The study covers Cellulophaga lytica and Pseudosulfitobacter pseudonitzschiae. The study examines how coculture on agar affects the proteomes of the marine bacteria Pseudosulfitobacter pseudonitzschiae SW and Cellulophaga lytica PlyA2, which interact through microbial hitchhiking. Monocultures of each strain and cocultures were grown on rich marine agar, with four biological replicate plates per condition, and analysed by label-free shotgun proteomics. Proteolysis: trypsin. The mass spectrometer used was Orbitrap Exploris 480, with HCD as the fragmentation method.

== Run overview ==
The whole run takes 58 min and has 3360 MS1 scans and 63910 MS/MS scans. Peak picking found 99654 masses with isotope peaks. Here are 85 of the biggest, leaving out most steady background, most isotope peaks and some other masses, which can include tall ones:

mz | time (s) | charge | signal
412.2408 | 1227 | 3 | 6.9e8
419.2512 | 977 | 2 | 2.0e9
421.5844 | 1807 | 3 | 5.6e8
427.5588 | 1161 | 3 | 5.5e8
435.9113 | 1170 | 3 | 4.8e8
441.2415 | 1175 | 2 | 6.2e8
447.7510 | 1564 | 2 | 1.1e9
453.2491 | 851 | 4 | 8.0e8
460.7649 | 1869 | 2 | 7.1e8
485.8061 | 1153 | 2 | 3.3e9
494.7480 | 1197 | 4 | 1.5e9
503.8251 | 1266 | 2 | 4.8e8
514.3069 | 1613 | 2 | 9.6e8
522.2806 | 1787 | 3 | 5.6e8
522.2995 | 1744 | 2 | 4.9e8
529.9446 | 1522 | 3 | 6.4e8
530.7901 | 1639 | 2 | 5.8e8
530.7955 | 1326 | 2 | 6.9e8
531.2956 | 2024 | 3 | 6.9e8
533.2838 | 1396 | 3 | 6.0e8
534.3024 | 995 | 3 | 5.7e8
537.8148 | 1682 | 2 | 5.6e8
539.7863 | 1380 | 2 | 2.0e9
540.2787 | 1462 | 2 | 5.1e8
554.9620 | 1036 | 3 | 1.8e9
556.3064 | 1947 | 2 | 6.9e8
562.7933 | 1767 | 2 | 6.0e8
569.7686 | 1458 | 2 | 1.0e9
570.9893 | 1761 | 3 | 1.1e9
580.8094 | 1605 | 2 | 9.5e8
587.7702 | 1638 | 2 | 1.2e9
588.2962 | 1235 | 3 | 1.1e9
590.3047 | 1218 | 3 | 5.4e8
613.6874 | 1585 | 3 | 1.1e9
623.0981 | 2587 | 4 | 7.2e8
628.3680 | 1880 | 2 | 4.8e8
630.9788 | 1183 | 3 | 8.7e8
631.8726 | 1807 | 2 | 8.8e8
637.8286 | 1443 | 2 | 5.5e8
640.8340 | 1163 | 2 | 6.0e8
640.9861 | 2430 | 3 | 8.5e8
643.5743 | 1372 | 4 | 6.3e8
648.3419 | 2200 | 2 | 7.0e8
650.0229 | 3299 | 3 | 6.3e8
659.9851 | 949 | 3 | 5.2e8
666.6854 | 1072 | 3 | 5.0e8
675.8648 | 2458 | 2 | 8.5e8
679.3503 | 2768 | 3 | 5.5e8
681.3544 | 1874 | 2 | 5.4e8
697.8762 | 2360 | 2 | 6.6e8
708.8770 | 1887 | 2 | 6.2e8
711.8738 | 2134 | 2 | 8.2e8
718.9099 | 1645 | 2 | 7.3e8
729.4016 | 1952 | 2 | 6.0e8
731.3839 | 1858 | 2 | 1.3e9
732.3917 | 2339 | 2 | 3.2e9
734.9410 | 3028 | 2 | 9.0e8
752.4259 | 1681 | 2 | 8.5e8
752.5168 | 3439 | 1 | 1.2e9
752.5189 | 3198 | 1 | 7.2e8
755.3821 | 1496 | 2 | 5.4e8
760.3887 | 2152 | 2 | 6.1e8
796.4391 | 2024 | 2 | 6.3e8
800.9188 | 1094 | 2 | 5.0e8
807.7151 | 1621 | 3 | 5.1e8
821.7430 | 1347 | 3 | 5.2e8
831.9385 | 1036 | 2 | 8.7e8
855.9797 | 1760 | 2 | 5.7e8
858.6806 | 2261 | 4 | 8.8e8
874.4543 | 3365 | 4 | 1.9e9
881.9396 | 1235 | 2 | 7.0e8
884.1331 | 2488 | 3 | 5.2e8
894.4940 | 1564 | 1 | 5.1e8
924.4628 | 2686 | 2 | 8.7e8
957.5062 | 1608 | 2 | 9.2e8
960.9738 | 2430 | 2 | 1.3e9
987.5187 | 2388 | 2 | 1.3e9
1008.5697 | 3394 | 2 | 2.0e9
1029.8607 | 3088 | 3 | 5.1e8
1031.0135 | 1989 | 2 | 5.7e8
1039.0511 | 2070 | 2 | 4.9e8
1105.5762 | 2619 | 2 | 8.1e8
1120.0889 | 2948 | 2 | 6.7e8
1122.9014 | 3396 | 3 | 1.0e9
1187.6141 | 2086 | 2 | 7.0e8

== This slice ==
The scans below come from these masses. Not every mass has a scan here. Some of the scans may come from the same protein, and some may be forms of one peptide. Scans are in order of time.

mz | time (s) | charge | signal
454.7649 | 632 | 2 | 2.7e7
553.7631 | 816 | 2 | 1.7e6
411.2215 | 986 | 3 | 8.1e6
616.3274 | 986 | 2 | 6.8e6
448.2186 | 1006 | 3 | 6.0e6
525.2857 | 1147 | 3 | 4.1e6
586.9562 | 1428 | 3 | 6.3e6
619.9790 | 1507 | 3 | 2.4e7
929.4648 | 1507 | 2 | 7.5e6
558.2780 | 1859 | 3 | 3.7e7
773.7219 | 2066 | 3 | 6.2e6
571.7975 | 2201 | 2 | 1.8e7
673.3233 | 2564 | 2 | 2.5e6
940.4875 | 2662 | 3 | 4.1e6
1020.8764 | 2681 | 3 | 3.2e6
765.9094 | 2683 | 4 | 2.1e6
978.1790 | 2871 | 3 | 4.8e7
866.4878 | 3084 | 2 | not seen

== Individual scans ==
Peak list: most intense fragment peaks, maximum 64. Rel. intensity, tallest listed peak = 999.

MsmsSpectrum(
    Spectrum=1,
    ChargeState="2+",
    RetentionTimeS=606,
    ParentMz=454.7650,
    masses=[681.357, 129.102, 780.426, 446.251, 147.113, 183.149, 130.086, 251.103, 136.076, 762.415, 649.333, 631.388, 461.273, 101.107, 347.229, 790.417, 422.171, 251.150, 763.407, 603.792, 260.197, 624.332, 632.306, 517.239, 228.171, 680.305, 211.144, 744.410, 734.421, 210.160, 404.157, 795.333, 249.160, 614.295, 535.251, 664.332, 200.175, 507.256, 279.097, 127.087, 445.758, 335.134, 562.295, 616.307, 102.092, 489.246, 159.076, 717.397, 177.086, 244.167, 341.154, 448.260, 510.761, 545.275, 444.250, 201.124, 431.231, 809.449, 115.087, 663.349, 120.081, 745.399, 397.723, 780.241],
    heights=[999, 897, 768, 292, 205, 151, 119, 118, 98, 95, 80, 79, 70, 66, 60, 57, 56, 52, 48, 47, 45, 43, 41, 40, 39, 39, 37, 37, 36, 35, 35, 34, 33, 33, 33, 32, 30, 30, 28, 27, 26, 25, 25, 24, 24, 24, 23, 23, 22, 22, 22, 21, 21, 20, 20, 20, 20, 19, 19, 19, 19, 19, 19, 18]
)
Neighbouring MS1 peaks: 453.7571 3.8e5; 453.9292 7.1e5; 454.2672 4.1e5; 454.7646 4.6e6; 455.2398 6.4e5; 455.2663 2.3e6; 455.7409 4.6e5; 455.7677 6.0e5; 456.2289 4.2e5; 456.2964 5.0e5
Suggested sequence: KVGYNSLK [99%]
Protein: Linalool 8-monooxygenase (Celly_2485, F0RI21)
Explained peaks: y1 +K at 147.113, y2 +L at 260.197, y3 +S at 347.229, y4 +N at 461.273, y5 +Y at 624.332, y6 +G at 681.357, y7 +V at 780.426, b2 +KV at 228.171, b4 +GY at 448.260, b5 +N at 562.295, b6 +S at 649.333, b7 +L at 762.415, y1-H2O at 129.102, y1-NH3 at 130.086, y4-NH3 at 444.250, y6-H2O at 663.349, y6-NH3 at 664.332, b2-H2O at 210.160, b2-NH3 at 211.144, b4-NH3 at 431.231, b5-NH3 at 545.275, b6-NH3 at 632.306, b7-H2O at 744.410, a1 at 101.107, a2 at 200.175, a7 at 734.421, p-H2O++ at 445.758, p-NH3++ at 446.251, int SL at 201.124, int GYN at 335.134, int GYNS at 422.171, imm Y at 136.076

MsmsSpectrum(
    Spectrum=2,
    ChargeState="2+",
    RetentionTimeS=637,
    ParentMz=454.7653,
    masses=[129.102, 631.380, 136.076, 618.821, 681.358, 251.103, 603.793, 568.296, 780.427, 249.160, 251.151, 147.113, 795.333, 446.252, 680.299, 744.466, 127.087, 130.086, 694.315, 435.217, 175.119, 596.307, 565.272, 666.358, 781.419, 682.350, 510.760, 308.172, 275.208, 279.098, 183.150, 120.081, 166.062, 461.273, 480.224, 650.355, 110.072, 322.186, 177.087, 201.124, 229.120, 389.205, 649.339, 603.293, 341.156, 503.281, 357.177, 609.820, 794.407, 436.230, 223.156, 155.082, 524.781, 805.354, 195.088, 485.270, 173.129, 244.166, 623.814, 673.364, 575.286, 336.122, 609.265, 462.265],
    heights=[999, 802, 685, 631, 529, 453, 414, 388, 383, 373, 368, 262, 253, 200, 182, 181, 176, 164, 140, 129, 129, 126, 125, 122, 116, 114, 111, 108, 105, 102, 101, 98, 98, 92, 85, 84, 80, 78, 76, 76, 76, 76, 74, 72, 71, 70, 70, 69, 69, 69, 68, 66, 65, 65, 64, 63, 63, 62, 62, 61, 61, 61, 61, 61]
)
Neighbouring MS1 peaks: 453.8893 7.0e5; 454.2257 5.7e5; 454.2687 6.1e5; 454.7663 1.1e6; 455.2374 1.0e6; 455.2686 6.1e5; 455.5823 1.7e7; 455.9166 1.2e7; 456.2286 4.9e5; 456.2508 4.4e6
Same precursor as scan 1. The peaks in common include scan 1's b6, y1, y4, y6 and y7.
Suggested sequence: KVGYNSLK [99%]
Protein: Linalool 8-monooxygenase (Celly_2485, F0RI21)
Explained peaks: y1 +K at 147.113, y4 +NSL at 461.273, y6 +GY at 681.358, y7 +V at 780.427, b6 at 649.339, y1-H2O at 129.102, y1-NH3 at 130.086, p-NH3++ at 446.252, imm Y at 136.076

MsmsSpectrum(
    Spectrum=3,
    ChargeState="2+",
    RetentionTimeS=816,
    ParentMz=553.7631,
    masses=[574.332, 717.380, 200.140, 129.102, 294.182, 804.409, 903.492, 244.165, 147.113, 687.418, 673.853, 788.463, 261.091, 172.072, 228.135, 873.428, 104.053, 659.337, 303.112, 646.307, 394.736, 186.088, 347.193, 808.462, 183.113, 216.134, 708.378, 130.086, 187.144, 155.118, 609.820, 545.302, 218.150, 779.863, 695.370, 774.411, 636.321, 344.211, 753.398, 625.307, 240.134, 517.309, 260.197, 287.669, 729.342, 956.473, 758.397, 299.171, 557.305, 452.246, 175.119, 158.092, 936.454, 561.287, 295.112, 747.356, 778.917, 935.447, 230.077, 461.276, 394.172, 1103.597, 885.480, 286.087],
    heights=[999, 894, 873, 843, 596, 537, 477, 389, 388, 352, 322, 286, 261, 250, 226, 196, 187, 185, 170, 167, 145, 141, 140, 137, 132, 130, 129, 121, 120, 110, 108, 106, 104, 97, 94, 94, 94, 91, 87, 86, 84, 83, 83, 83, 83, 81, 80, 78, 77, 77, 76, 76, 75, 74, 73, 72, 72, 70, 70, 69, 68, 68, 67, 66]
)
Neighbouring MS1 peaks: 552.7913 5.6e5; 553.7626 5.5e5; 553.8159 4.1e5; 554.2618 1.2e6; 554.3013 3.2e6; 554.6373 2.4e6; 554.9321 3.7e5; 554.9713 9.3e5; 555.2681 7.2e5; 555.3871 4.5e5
Suggested sequence: NGMSGAEIAEK [98%]
Protein: Peptidase membrane zinc metallopeptidase (Celly_0907, F0RDJ1)
Explained peaks: y1 +K at 147.113, y3 +AE at 347.193, y7 at 717.380, y8 +S at 804.409, y9 +M at 935.447, b2 +NG at 172.072, b3 +M at 303.112, y1-H2O at 129.102, y1-NH3 at 130.086, b3-NH3 at 286.087, imm M at 104.053, y9 13C at 936.454
Probable second peptide in the scan: NLSKDTVDTLGNQKK/3 at m/z 554.30, with b2 at 228.135, y4 at 517.309, y5 at 574.332, b6 at 659.337, y6 at 687.418, y7 at 788.463, b8 at 873.428, y8 at 903.492

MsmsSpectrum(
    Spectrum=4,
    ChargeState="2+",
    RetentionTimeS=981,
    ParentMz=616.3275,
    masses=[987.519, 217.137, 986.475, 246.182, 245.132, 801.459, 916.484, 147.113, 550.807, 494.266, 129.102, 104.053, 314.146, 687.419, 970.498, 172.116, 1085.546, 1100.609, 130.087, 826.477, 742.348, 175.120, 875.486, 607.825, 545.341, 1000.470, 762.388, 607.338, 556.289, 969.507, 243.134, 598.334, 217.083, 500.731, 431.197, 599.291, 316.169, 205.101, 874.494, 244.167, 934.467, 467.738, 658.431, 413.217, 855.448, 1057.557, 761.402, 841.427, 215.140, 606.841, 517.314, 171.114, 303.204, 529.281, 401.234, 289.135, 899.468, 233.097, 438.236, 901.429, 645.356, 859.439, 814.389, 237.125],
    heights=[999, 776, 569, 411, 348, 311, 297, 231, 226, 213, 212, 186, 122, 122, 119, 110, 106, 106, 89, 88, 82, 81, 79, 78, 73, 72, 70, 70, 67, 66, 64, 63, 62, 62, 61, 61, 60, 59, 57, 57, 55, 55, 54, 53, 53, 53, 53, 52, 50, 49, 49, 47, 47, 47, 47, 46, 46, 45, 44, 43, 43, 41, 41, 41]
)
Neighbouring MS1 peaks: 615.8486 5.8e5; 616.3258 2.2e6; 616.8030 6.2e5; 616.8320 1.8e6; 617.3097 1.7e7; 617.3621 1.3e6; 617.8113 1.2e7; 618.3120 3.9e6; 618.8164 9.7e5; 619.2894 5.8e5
Suggested sequence: MLADNGIRDVK [99%]
Protein: Peptidase membrane zinc metallopeptidase (Celly_0907, F0RDJ1)
Explained peaks: y1 +K at 147.113, y2 +V at 246.182, y4 +RD at 517.314, y6 +GI at 687.419, y7 +N at 801.459, y7++ at 401.234, y8 +D at 916.484, y9 +A at 987.519, y9++ at 494.266, y10 +L at 1100.609, y10++ at 550.807, b2 +ML at 245.132, b3 +A at 316.169, b4 +D at 431.197, b9 at 986.475, b10 +V at 1085.546, y1-H2O at 129.102, y1-NH3 at 130.087, y8-NH3 at 899.468, y9-H2O at 969.507, y9-NH3 at 970.498, a2 at 217.137, int GI at 171.114, imm M at 104.053

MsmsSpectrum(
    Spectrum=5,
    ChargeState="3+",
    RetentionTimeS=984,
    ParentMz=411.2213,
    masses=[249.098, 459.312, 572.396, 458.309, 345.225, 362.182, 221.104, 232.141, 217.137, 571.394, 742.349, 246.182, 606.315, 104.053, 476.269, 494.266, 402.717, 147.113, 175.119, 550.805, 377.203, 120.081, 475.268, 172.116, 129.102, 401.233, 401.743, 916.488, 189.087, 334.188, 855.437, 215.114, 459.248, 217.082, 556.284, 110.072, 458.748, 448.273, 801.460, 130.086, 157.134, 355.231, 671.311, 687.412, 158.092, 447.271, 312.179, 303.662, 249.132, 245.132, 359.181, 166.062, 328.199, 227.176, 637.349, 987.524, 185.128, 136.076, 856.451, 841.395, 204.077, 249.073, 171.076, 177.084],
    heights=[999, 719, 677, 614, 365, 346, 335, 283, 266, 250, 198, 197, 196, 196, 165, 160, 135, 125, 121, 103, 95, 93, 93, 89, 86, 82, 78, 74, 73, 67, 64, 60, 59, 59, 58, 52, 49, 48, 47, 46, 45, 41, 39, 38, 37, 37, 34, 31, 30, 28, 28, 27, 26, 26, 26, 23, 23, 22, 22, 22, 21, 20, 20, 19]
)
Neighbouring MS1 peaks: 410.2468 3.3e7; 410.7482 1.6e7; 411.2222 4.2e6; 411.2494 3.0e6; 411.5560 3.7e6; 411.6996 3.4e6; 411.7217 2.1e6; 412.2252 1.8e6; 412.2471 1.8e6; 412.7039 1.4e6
Same neutral mass as scan 4, at another charge and at about the same time. The peaks in common include scan 4's y2, y6, y7, y7++, y8, y9, y9++ and y10++.
Suggested sequence: MLADNGIRDVK [99%]
Protein: Peptidase membrane zinc metallopeptidase (Celly_0907, F0RDJ1)
Explained peaks: y1 +K at 147.113, y2 +V at 246.182, y6 at 687.412, y7 +N at 801.460, y7++ at 401.233, y8 +D at 916.488, y8++ at 458.748, y9 +A at 987.524, y9++ at 494.266, y10++ +L at 550.805, b2 +ML at 245.132, y1-H2O at 129.102, y1-NH3 at 130.086, a2 at 217.137, imm M at 104.053

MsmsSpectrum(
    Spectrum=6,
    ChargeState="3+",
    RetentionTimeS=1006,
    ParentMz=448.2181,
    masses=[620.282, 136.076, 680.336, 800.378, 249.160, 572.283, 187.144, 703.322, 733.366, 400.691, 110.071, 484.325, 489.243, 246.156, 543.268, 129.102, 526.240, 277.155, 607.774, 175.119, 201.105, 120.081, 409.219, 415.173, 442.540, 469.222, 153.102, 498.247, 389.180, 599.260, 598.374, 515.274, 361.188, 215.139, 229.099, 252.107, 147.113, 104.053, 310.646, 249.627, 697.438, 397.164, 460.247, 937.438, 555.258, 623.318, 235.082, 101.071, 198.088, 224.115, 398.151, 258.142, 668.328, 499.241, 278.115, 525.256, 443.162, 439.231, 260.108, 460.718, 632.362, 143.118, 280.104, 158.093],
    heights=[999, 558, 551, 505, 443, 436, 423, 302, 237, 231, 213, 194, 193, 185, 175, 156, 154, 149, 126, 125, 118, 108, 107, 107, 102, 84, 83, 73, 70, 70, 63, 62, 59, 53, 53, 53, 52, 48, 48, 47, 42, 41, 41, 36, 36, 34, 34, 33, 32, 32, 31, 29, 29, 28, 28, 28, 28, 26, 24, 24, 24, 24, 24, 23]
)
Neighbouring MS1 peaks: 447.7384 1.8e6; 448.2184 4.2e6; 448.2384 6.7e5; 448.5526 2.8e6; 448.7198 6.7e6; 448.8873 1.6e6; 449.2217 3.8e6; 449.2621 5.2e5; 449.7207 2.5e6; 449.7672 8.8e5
Suggested sequence: KYNHPMYSFR [99%]
Protein: Peptidoglycan hydrolase (Celly_0685, F0RBQ3)
Explained peaks: y1 +R at 175.119, y3 +SF at 409.219, y4 +Y at 572.283, y5 +M at 703.322, y6 +P at 800.378, y6++ at 400.691, y7 +H at 937.438, y7++ at 469.222, y8++ +N at 526.240, y9++ +Y at 607.774, b4 at 543.268, y1-NH3 at 158.093, y4-NH3 at 555.258, y9-NH3++ at 599.260, b3-NH3 at 389.180, b4-H2O at 525.256, a4 at 515.274, p-NH3+++ at 442.540, int PM-CO at 201.105, int NH-CO at 224.115, int PM at 229.099, int NH at 252.107, int YN at 278.115, int YNH at 415.173, imm M at 104.053, imm H at 110.071, imm F at 120.081, imm Y at 136.076

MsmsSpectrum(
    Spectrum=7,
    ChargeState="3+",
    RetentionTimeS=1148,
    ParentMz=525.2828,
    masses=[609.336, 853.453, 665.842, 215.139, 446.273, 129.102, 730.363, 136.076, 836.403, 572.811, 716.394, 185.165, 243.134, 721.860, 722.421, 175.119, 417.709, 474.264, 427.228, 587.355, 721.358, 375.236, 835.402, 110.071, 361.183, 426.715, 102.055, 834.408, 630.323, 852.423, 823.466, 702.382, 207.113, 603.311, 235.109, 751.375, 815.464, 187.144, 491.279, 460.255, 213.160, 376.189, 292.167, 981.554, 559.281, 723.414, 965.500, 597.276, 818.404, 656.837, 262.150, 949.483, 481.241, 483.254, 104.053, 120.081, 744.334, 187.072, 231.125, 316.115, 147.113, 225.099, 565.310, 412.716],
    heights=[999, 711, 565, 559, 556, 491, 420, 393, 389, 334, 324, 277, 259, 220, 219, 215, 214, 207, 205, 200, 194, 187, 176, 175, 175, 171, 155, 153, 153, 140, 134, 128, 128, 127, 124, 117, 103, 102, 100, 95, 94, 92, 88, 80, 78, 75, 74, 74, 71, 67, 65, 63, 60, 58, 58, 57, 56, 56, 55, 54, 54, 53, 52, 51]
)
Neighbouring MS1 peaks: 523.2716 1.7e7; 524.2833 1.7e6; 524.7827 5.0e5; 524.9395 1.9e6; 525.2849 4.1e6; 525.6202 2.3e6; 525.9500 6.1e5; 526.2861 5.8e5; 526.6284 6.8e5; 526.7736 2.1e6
Suggested sequence: HKVEAGETLYAISR [98%]
Protein: Peptidoglycan hydrolase (Celly_0685, F0RBQ3)
Explained peaks: y1 +R at 175.119, y2 +S at 262.150, y3 +I at 375.236, y4 +A at 446.273, y5 +Y at 609.336, y6 +L at 722.421, y7 +T at 823.466, b5 at 565.310, b7 +GE at 751.375, b7++ at 376.189, b8 +T at 852.423, b8++ at 426.715, b9 +L at 965.500, b9++ at 483.254, b8-H2O at 834.408, b8-NH3 at 835.402, b8-H2O++ at 417.709, imm E at 102.055, imm H at 110.071, imm Y at 136.076

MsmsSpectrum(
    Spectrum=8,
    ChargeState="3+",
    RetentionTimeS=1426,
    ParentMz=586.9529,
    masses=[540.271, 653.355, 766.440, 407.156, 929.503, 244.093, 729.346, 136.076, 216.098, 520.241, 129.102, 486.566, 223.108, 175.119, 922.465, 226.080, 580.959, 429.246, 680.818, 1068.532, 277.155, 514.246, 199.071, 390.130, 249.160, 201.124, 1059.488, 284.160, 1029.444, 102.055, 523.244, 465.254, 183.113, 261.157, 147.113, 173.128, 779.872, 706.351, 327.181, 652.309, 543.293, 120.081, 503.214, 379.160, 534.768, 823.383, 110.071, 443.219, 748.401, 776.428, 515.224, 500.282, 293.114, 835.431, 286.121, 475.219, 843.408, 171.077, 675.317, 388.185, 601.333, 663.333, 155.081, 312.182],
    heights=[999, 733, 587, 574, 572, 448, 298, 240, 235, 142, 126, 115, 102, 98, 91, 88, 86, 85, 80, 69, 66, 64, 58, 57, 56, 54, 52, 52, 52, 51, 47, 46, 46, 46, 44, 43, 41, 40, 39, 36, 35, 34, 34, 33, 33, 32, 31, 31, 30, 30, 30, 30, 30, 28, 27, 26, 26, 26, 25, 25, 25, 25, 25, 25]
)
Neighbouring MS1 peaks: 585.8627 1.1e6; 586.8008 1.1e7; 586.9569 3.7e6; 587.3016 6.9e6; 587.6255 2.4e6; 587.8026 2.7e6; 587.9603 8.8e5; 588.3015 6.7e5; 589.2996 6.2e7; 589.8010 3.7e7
Suggested sequence: ISTPGMLTDHYNPANK [99%]
Protein: Peptidase membrane zinc metallopeptidase (Celly_0907, F0RDJ1)
Explained peaks: y1 +K at 147.113, y2 +N at 261.157, y4 +PA at 429.246, y5 +N at 543.293, y6 +Y at 706.351, y7 +H at 843.408, y9 +TD at 1059.488, y11++ +ML at 652.309, y12++ +G at 680.818, y13++ +P at 729.346, y13+++ at 486.566, y14++ +T at 779.872, y15++ +S at 823.383, b2 +IS at 201.124, y1-H2O at 129.102, b2-H2O at 183.113, b3-H2O at 284.160, a2 at 173.128, p-H2O+++ at 580.959, imm H at 110.071, imm Y at 136.076

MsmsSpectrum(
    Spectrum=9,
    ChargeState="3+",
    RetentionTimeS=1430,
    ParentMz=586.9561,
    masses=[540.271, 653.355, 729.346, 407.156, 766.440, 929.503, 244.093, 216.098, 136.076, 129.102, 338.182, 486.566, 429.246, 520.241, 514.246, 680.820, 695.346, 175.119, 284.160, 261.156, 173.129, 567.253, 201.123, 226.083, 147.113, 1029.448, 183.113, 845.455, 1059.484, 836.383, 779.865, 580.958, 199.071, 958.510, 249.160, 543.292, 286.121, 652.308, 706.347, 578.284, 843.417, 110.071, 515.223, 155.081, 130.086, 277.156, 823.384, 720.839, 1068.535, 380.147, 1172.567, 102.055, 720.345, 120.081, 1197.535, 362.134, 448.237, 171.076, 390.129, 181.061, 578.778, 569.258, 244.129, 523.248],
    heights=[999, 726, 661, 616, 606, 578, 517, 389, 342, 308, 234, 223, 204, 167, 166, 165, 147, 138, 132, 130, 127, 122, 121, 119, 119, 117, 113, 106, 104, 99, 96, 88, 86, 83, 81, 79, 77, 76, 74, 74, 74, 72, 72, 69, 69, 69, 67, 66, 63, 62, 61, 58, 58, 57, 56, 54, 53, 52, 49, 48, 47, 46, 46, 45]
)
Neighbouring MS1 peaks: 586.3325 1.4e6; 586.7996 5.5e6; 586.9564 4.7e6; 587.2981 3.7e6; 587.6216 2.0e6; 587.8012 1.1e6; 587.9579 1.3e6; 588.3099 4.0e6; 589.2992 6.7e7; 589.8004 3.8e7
The same precursor as scan 8 and at about the same time. Recurring here: that scan's y7, y9, y11++, y12++, y13++, y13+++, y14++ and y15++.
Suggested sequence: ISTPGMLTDHYNPANK [99%]
Protein: Peptidase membrane zinc metallopeptidase (Celly_0907, F0RDJ1)
Explained peaks: y1 +K at 147.113, y2 +N at 261.156, y4 +PA at 429.246, y5 +N at 543.292, y6 +Y at 706.347, y7 +H at 843.417, y9 +TD at 1059.484, y10 +L at 1172.567, y11++ +M at 652.308, y12++ +G at 680.820, y13++ +P at 729.346, y13+++ at 486.566, y14++ +T at 779.865, y15++ +S at 823.384, b2 +IS at 201.123, y1-H2O at 129.102, y1-NH3 at 130.086, y2-NH3 at 244.129, y13-H2O++ at 720.345, y13-NH3++ at 720.839, b2-H2O at 183.113, b3-H2O at 284.160, a2 at 173.129, int PGM at 286.121, imm H at 110.071, imm Y at 136.076

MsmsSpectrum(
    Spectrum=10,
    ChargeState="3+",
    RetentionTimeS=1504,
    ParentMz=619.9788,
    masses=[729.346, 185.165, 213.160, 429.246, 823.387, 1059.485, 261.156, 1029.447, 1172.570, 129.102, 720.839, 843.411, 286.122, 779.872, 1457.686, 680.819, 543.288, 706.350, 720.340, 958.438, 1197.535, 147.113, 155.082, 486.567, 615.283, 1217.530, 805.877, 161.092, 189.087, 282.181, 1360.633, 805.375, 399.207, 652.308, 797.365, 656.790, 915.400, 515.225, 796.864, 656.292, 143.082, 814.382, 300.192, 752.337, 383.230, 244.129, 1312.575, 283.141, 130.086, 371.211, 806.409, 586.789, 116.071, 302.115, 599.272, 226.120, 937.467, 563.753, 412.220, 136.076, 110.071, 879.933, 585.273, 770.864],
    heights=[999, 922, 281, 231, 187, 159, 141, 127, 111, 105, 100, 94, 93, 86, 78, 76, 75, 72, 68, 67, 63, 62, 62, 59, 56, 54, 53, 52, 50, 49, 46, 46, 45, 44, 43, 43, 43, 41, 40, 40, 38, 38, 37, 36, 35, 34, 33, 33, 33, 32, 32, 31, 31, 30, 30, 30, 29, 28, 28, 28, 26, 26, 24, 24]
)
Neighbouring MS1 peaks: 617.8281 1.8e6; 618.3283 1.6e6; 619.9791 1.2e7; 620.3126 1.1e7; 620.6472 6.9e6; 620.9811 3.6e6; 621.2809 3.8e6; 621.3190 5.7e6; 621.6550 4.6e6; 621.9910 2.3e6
Relative to scan 9, this peptide measures about 99.07 Da heavier. Recurring here: scan 9's y7, y9, y10, y11++, y12++, y13++, y14++ and y15++. Moved by the same mass: that scan's b2 to 300.192 (b3 here).
Suggested sequence: VISTPGMLTDHYNPANK [99%]
Protein: Peptidase membrane zinc metallopeptidase (Celly_0907, F0RDJ1)
Explained peaks: y1 +K at 147.113, y2 +N at 261.156, y4 +PA at 429.246, y5 +N at 543.288, y6 +Y at 706.350, y7 +H at 843.411, y8 +D at 958.438, y9 +T at 1059.485, y10 +L at 1172.570, y10++ at 586.789, y11++ +M at 652.308, y12 +G at 1360.633, y12++ at 680.819, y13 +P at 1457.686, y13++ at 729.346, y14++ +T at 779.872, y15++ +S at 823.387, y16++ +I at 879.933, b2 +VI at 213.160, b3 +S at 300.192, y1-H2O at 129.102, y1-NH3 at 130.086, y2-NH3 at 244.129, y4-NH3 at 412.220, y13-H2O++ at 720.340, y13-NH3++ at 720.839, y14-H2O++ at 770.864, y15-H2O++ at 814.382, b3-H2O at 282.181, b4-H2O at 383.230, a2 at 185.165, int PG at 155.082, int ST-CO at 161.092, int ST at 189.087, int NPA at 283.141, int PGM at 286.122, int PGML at 399.207, int PGMLTD at 615.283, imm H at 110.071, imm Y at 136.076

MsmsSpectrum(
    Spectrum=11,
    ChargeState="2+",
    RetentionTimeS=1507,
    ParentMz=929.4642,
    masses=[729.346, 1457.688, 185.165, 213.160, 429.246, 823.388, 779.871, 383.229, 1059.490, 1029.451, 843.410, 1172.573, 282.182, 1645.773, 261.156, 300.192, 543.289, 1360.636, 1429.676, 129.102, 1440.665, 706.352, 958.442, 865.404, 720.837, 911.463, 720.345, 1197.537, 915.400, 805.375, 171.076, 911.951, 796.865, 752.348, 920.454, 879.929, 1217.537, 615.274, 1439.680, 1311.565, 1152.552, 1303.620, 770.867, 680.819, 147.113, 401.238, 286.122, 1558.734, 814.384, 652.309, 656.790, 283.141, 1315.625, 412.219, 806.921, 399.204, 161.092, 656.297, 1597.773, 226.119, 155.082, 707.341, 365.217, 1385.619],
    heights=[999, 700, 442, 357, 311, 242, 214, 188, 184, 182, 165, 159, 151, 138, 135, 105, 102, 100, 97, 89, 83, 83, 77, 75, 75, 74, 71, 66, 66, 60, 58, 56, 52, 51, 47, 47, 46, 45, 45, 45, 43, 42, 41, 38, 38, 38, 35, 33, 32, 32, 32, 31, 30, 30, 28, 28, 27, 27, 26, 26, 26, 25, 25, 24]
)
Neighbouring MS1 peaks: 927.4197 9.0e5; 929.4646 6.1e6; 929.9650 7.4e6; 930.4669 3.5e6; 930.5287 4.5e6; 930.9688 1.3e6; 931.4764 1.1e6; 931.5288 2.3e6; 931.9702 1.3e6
The same neutral mass as scan 10, at another charge and at about the same time. The peaks in common include scan 10's y11++, y12, y12++, y13, y13++, y14++, y15++ and y16++.
Suggested sequence: VISTPGMLTDHYNPANK [99%]
Protein: Peptidase membrane zinc metallopeptidase (Celly_0907, F0RDJ1)
Explained peaks: y1 +K at 147.113, y2 +N at 261.156, y4 +PA at 429.246, y5 +N at 543.289, y6 +Y at 706.352, y7 +H at 843.410, y8 +D at 958.442, y9 +T at 1059.490, y10 +L at 1172.573, y11 +M at 1303.620, y11++ at 652.309, y12 +G at 1360.636, y12++ at 680.819, y13 +P at 1457.688, y13++ at 729.346, y14 +T at 1558.734, y14++ at 779.871, y15 +S at 1645.773, y15++ at 823.388, y16++ +I at 879.929, b2 +VI at 213.160, b3 +S at 300.192, b4 +T at 401.238, b12 at 1315.625, b13 +N at 1429.676, b15 +PA at 1597.773, y1-H2O at 129.102, y4-NH3 at 412.219, y13-H2O at 1439.680, y13-NH3 at 1440.665, y13-H2O++ at 720.345, y13-NH3++ at 720.837, y14-H2O++ at 770.867, y15-H2O++ at 814.384, b3-H2O at 282.182, b4-H2O at 383.229, a2 at 185.165, p-H2O++ at 920.454, int PG at 155.082, int NPA at 283.141, int PGM at 286.122, int PGML at 399.204

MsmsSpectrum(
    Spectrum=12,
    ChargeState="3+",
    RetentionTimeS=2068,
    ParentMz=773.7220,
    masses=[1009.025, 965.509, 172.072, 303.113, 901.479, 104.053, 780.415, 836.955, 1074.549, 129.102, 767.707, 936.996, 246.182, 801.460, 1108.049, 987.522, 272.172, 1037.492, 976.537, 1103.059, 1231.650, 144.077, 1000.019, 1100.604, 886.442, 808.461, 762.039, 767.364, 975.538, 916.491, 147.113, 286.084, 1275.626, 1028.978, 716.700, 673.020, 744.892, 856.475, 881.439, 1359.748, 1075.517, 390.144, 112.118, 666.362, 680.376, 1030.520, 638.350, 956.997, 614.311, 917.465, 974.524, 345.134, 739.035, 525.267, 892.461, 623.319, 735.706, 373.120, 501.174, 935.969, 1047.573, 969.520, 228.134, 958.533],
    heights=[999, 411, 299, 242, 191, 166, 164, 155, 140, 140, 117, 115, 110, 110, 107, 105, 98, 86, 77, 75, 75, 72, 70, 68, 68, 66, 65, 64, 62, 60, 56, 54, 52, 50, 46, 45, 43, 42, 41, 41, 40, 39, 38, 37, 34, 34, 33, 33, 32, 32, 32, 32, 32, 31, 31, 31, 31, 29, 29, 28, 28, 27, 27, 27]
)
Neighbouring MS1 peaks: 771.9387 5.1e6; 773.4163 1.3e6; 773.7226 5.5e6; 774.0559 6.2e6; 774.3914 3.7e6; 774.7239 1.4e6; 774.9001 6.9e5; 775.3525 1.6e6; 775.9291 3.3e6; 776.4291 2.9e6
Relative to scan 5, the neutral mass is about 1087.50 Da heavier. Shared peaks include that scan's y1, y2, y7, y8 and y9.
Suggested sequence: NGMSGAEIAEKMLADNGIRDVK [99%]
Protein: Peptidase membrane zinc metallopeptidase (Celly_0907, F0RDJ1)
Explained peaks: y1 +K at 147.113, y2 +V at 246.182, y7 at 801.460, y8 +D at 916.491, y9 +A at 987.522, y10 +L at 1100.604, y11 +M at 1231.650, y12 +K at 1359.748, y12++ at 680.376, y13++ +E at 744.892, y14++ +A at 780.415, y15++ +I at 836.955, y16++ +E at 901.479, y17++ +A at 936.996, y18++ +G at 965.509, y19++ +S at 1009.025, y19+++ at 673.020, y20++ +M at 1074.549, y20+++ at 716.700, y21++ +G at 1103.059, y21+++ at 735.706, b2 +NG at 172.072, b3 +M at 303.113, b4 +S at 390.144, b20++ at 1037.492, y1-H2O at 129.102, y9-H2O at 969.520, y18-NH3++ at 956.997, y19-H2O++ at 1000.019, b3-NH3 at 286.084, b4-NH3 at 373.120, b6-NH3 at 501.174, b20-NH3++ at 1028.978, a2 at 144.077, imm M at 104.053

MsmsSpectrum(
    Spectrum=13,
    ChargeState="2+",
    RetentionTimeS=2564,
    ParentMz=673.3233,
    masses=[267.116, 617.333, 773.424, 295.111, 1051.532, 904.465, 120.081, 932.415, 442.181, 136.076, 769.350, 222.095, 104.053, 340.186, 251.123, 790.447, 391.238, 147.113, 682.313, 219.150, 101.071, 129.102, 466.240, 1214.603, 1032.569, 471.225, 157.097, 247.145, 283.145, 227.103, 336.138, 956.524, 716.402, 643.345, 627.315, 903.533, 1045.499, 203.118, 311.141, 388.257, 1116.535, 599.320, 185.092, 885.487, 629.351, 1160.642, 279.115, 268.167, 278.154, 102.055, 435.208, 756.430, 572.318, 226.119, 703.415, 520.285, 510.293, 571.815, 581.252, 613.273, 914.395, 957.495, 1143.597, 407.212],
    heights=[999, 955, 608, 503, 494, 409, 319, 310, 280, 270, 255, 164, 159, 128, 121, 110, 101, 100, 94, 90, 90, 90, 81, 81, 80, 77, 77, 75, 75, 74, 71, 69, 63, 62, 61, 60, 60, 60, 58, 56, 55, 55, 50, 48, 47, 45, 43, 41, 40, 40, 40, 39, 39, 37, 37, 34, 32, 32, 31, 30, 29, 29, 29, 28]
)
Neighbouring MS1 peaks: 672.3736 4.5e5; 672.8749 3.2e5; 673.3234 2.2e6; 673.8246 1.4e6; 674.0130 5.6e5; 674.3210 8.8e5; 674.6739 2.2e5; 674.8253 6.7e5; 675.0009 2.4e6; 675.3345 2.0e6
Suggested sequence: MYFMGVPELMK [99%]
Protein: Peptidoglycan hydrolase (Celly_0685, F0RBQ3)
Explained peaks: y1 +K at 147.113, y2 +M at 278.154, y3 +L at 391.238, y4 +E at 520.285, y5 +P at 617.333, y6 +V at 716.402, y7 +G at 773.424, y8 +M at 904.465, y9 +F at 1051.532, y10 +Y at 1214.603, b2 +MY at 295.111, b3 +F at 442.181, y1-H2O at 129.102, y5-H2O at 599.320, a2 at 267.116, int GV at 157.097, int PE at 227.103, int FM-CO at 251.123, int FM at 279.115, int YF-CO at 283.145, int YF at 311.141, int FMG at 336.138, int PEL at 340.186, int FMGV at 435.208, int PELM at 471.225, imm E at 102.055, imm M at 104.053, imm F at 120.081, imm Y at 136.076

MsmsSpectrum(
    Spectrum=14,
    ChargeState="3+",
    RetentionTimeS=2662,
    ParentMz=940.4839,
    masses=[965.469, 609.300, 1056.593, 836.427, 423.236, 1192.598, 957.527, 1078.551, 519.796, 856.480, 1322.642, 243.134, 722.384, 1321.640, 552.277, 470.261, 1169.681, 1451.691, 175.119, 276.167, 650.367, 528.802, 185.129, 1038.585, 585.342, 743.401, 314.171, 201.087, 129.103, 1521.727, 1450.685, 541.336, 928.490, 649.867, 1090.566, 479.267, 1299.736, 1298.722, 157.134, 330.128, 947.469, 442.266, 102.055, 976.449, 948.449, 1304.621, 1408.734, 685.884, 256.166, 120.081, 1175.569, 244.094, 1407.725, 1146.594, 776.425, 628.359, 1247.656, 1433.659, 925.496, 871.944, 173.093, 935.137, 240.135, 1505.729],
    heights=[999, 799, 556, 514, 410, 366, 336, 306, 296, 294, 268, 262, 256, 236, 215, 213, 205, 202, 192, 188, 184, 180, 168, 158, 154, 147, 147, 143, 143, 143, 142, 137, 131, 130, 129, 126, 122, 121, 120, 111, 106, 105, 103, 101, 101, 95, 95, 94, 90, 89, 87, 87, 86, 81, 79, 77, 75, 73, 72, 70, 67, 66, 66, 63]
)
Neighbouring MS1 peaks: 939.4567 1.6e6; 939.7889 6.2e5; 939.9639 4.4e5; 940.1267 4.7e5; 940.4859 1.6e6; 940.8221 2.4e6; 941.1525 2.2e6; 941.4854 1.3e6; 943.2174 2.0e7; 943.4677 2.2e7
Suggested sequence: LAEKVSDITVLEAEENIENLGEFTR [99%]
Protein: Linalool 8-monooxygenase (Celly_2485, F0RI21)
Explained peaks: y1 +R at 175.119, y2 +T at 276.167, y3 +F at 423.236, y4 +E at 552.277, y5 +G at 609.300, y6 +L at 722.384, y7 +N at 836.427, y8 +E at 965.469, y9 +I at 1078.551, y10 +N at 1192.598, y11 +E at 1321.640, y12 +E at 1450.685, y13 +A at 1521.727, b2 +LA at 185.129, b3 +E at 314.171, b4 +K at 442.266, b5 +V at 541.336, b7 +SD at 743.401, b8 +I at 856.480, b9 +T at 957.527, b9++ at 479.267, b10 +V at 1056.593, b10++ at 528.802, b11 +L at 1169.681, b11++ at 585.342, b12 +E at 1298.722, b12++ at 649.867, y8-NH3 at 948.449, y10-NH3 at 1175.569, y11-NH3 at 1304.621, y12-NH3 at 1433.659, b9-H2O++ at 470.261, b10-H2O at 1038.585, b10-H2O++ at 519.796, a2 at 157.134, int AE-CO at 173.093, int AE at 201.087, int LE at 243.134, int EN at 244.094, int EAE at 330.128, imm E at 102.055, imm F at 120.081, b12++ 13C at 650.367, b12 13C at 1299.736, y11 13C at 1322.642, y12 13C at 1451.691

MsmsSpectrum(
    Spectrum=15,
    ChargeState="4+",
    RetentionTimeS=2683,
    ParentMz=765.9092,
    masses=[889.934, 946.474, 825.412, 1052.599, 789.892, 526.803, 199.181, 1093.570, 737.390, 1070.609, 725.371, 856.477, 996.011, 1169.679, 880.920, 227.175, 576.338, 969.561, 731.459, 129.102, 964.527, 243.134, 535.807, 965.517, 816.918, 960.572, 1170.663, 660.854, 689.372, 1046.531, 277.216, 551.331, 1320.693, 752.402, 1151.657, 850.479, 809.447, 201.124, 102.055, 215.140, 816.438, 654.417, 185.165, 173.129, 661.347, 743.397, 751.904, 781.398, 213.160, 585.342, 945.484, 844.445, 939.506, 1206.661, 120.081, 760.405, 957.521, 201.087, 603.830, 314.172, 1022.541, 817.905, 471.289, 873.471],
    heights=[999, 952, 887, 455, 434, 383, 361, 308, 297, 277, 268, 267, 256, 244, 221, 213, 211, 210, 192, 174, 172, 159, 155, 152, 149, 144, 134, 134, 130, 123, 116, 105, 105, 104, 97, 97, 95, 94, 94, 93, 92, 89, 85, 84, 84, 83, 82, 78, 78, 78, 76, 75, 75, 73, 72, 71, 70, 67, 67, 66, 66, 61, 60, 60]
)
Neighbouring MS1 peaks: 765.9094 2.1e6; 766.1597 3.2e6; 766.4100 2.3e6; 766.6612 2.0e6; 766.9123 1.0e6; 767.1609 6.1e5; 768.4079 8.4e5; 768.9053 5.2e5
Suggested sequence: LLAEKVSDITVLEAEENIENLGEFTRK [99%]
Protein: Linalool 8-monooxygenase (Celly_2485, F0RI21)
Explained peaks: y4 at 551.331, y6 +GE at 737.390, y7 +L at 850.479, y8 +N at 964.527, y9 +E at 1093.570, y10 +I at 1206.661, y10++ at 603.830, y11 +N at 1320.693, y11++ at 660.854, y12++ +E at 725.371, y13++ +E at 789.892, y14++ +A at 825.412, y15++ +E at 889.934, y16++ +L at 946.474, y17++ +V at 996.011, y18++ +T at 1046.531, y25+++ at 945.484, b2 +LL at 227.175, b6 at 654.417, b8 +SD at 856.477, b9 +I at 969.561, b10 +T at 1070.609, b10++ at 535.807, b11 +V at 1169.679, b11++ at 585.342, y1-H2O at 129.102, y15-H2O++ at 880.920, b10-H2O at 1052.599, b10-H2O++ at 526.803, b11-H2O at 1151.657, b11-H2O++ at 576.338, a2 at 199.181, int TV-CO at 173.129, int VL-CO at 185.165, int AE at 201.087, int TV at 201.124, int VL at 213.160, int IT at 215.140, int LE at 243.134, int LAE at 314.172, imm E at 102.055, imm F at 120.081

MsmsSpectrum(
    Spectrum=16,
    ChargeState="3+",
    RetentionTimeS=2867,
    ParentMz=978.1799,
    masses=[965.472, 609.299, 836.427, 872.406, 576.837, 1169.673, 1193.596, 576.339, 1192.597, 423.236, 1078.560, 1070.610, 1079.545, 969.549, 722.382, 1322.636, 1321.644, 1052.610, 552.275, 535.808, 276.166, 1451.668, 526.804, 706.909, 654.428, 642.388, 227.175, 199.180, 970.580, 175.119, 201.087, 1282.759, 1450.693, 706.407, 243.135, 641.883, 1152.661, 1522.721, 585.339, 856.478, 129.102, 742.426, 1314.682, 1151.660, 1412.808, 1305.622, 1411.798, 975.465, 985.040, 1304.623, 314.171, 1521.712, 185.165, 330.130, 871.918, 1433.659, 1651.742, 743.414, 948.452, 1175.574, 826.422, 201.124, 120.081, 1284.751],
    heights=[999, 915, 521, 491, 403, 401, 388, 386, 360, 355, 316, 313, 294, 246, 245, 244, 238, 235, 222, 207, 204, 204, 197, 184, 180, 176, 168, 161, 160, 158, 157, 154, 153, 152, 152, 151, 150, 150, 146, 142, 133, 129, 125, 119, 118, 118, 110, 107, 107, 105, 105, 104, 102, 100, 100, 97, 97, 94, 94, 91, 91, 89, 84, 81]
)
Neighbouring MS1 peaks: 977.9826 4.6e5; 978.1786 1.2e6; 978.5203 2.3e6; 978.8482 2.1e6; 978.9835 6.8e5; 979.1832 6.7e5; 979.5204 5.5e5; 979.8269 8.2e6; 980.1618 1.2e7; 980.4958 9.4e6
Compared with scan 14, the neutral mass is about 113.09 Da heavier. Shared peaks include scan 14's y6, y7, y8, y9, y10, y11, y12 and y13. Shifted by that mass, divided by the ion's charge: scan 14's b5 to 654.428 (b6 here), b7 to 856.478 (b8 here), b8 to 969.549 (b9 here), b9 to 1070.610 (b10 here), b9++ to 535.808 (b10++ here).
Suggested sequence: LLAEKVSDITVLEAEENIENLGEFTR [99%]
Protein: Linalool 8-monooxygenase (Celly_2485, F0RI21)
Explained peaks: y1 +R at 175.119, y2 +T at 276.166, y3 +F at 423.236, y4 +E at 552.275, y5 +G at 609.299, y6 +L at 722.382, y7 +N at 836.427, y8 +E at 965.472, y9 +I at 1078.560, y10 +N at 1192.597, y11 +E at 1321.644, y12 +E at 1450.693, y13 +A at 1521.712, b2 +LL at 227.175, b6 at 654.428, b8 +SD at 856.478, b9 +I at 969.549, b10 +T at 1070.610, b10++ at 535.808, b11 +V at 1169.673, b11++ at 585.339, b12 +L at 1282.759, b12++ at 641.883, b13 +E at 1411.798, b13++ at 706.407, y8-NH3 at 948.452, y10-NH3 at 1175.574, y11-NH3 at 1304.623, y12-NH3 at 1433.659, b10-H2O at 1052.610, b10-H2O++ at 526.804, b11-H2O at 1151.660, b11-NH3 at 1152.661, b11-H2O++ at 576.339, b11-NH3++ at 576.837, a2 at 199.180, int AE at 201.087, int TV at 201.124, int LE at 243.135, int LAE at 314.171, int EAE at 330.130, imm F at 120.081, b12++ 13C at 642.388, b13++ 13C at 706.909, y10 13C at 1193.596, y11-NH3 13C at 1305.622, y11 13C at 1322.636, b13 13C at 1412.808, y13 13C at 1522.721

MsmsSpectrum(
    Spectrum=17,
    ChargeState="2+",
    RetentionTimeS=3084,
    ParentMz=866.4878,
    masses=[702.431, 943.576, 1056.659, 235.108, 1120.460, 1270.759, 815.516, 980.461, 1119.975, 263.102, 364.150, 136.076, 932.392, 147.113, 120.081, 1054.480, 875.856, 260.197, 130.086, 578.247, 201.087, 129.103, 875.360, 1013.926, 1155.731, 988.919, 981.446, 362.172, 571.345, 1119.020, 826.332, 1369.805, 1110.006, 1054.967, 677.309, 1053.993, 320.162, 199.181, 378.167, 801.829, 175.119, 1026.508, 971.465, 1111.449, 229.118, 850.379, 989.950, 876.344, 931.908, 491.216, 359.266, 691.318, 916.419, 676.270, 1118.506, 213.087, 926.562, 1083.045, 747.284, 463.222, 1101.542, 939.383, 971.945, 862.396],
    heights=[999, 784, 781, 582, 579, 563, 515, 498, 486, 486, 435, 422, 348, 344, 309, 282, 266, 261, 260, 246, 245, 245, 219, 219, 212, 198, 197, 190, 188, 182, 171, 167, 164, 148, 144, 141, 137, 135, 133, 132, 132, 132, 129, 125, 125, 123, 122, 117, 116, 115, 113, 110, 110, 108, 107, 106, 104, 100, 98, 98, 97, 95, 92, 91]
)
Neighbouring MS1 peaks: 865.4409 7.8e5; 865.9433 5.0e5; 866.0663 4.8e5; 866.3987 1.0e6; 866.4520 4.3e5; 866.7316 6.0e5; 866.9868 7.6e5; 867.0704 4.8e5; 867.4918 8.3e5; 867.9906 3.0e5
Suggested sequence: not identified

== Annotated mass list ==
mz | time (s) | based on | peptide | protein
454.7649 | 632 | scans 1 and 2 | KVGYNSLK | Linalool 8-monooxygenase (F0RI21)
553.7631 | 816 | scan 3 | NGMSGAEIAEK | Peptidase membrane zinc metallopeptidase (F0RDJ1)
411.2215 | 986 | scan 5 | MLADNGIRDVK | Peptidase membrane zinc metallopeptidase (F0RDJ1)
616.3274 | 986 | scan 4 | MLADNGIRDVK | Peptidase membrane zinc metallopeptidase (F0RDJ1)
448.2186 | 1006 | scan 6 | KYNHPMYSFR | Peptidoglycan hydrolase (F0RBQ3)
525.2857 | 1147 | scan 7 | HKVEAGETLYAISR | Peptidoglycan hydrolase (F0RBQ3)
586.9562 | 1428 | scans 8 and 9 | ISTPGMLTDHYNPANK | Peptidase membrane zinc metallopeptidase (F0RDJ1)
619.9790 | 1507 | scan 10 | VISTPGMLTDHYNPANK | Peptidase membrane zinc metallopeptidase (F0RDJ1)
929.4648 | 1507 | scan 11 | VISTPGMLTDHYNPANK | Peptidase membrane zinc metallopeptidase (F0RDJ1)
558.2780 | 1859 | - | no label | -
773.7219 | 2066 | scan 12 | NGMSGAEIAEKMLADNGIRDVK | Peptidase membrane zinc metallopeptidase (F0RDJ1)
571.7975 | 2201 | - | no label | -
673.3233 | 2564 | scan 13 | MYFMGVPELMK | Peptidoglycan hydrolase (F0RBQ3)
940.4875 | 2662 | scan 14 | LAEKVSDITVLEAEENIENLGEFTR | Linalool 8-monooxygenase (F0RI21)
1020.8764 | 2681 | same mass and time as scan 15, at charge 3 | LLAEKVSDITVLEAEENIENLGEFTRK | Linalool 8-monooxygenase (F0RI21)
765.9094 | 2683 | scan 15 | LLAEKVSDITVLEAEENIENLGEFTRK | Linalool 8-monooxygenase (F0RI21)
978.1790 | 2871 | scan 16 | LLAEKVSDITVLEAEENIENLGEFTR | Linalool 8-monooxygenase (F0RI21)
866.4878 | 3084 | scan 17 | no label | -

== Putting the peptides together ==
- Scans 1, 2, 14, 15 and 16: 4 peptides of Linalool 8-monooxygenase (Celly_2485, F0RI21). These scans cover residues 346-379 of its 385 residues.
- Scans 3, 4, 5, 8, 9, 10, 11 and 12: 5 peptides of Peptidase membrane zinc metallopeptidase (Celly_0907, F0RDJ1). These scans cover residues 36-74 of its 232 residues.
- Scans 6, 7 and 13: 3 peptides of Peptidoglycan hydrolase (Celly_0685, F0RBQ3). These scans cover residues 149-158 and 234-258 of its 280 residues.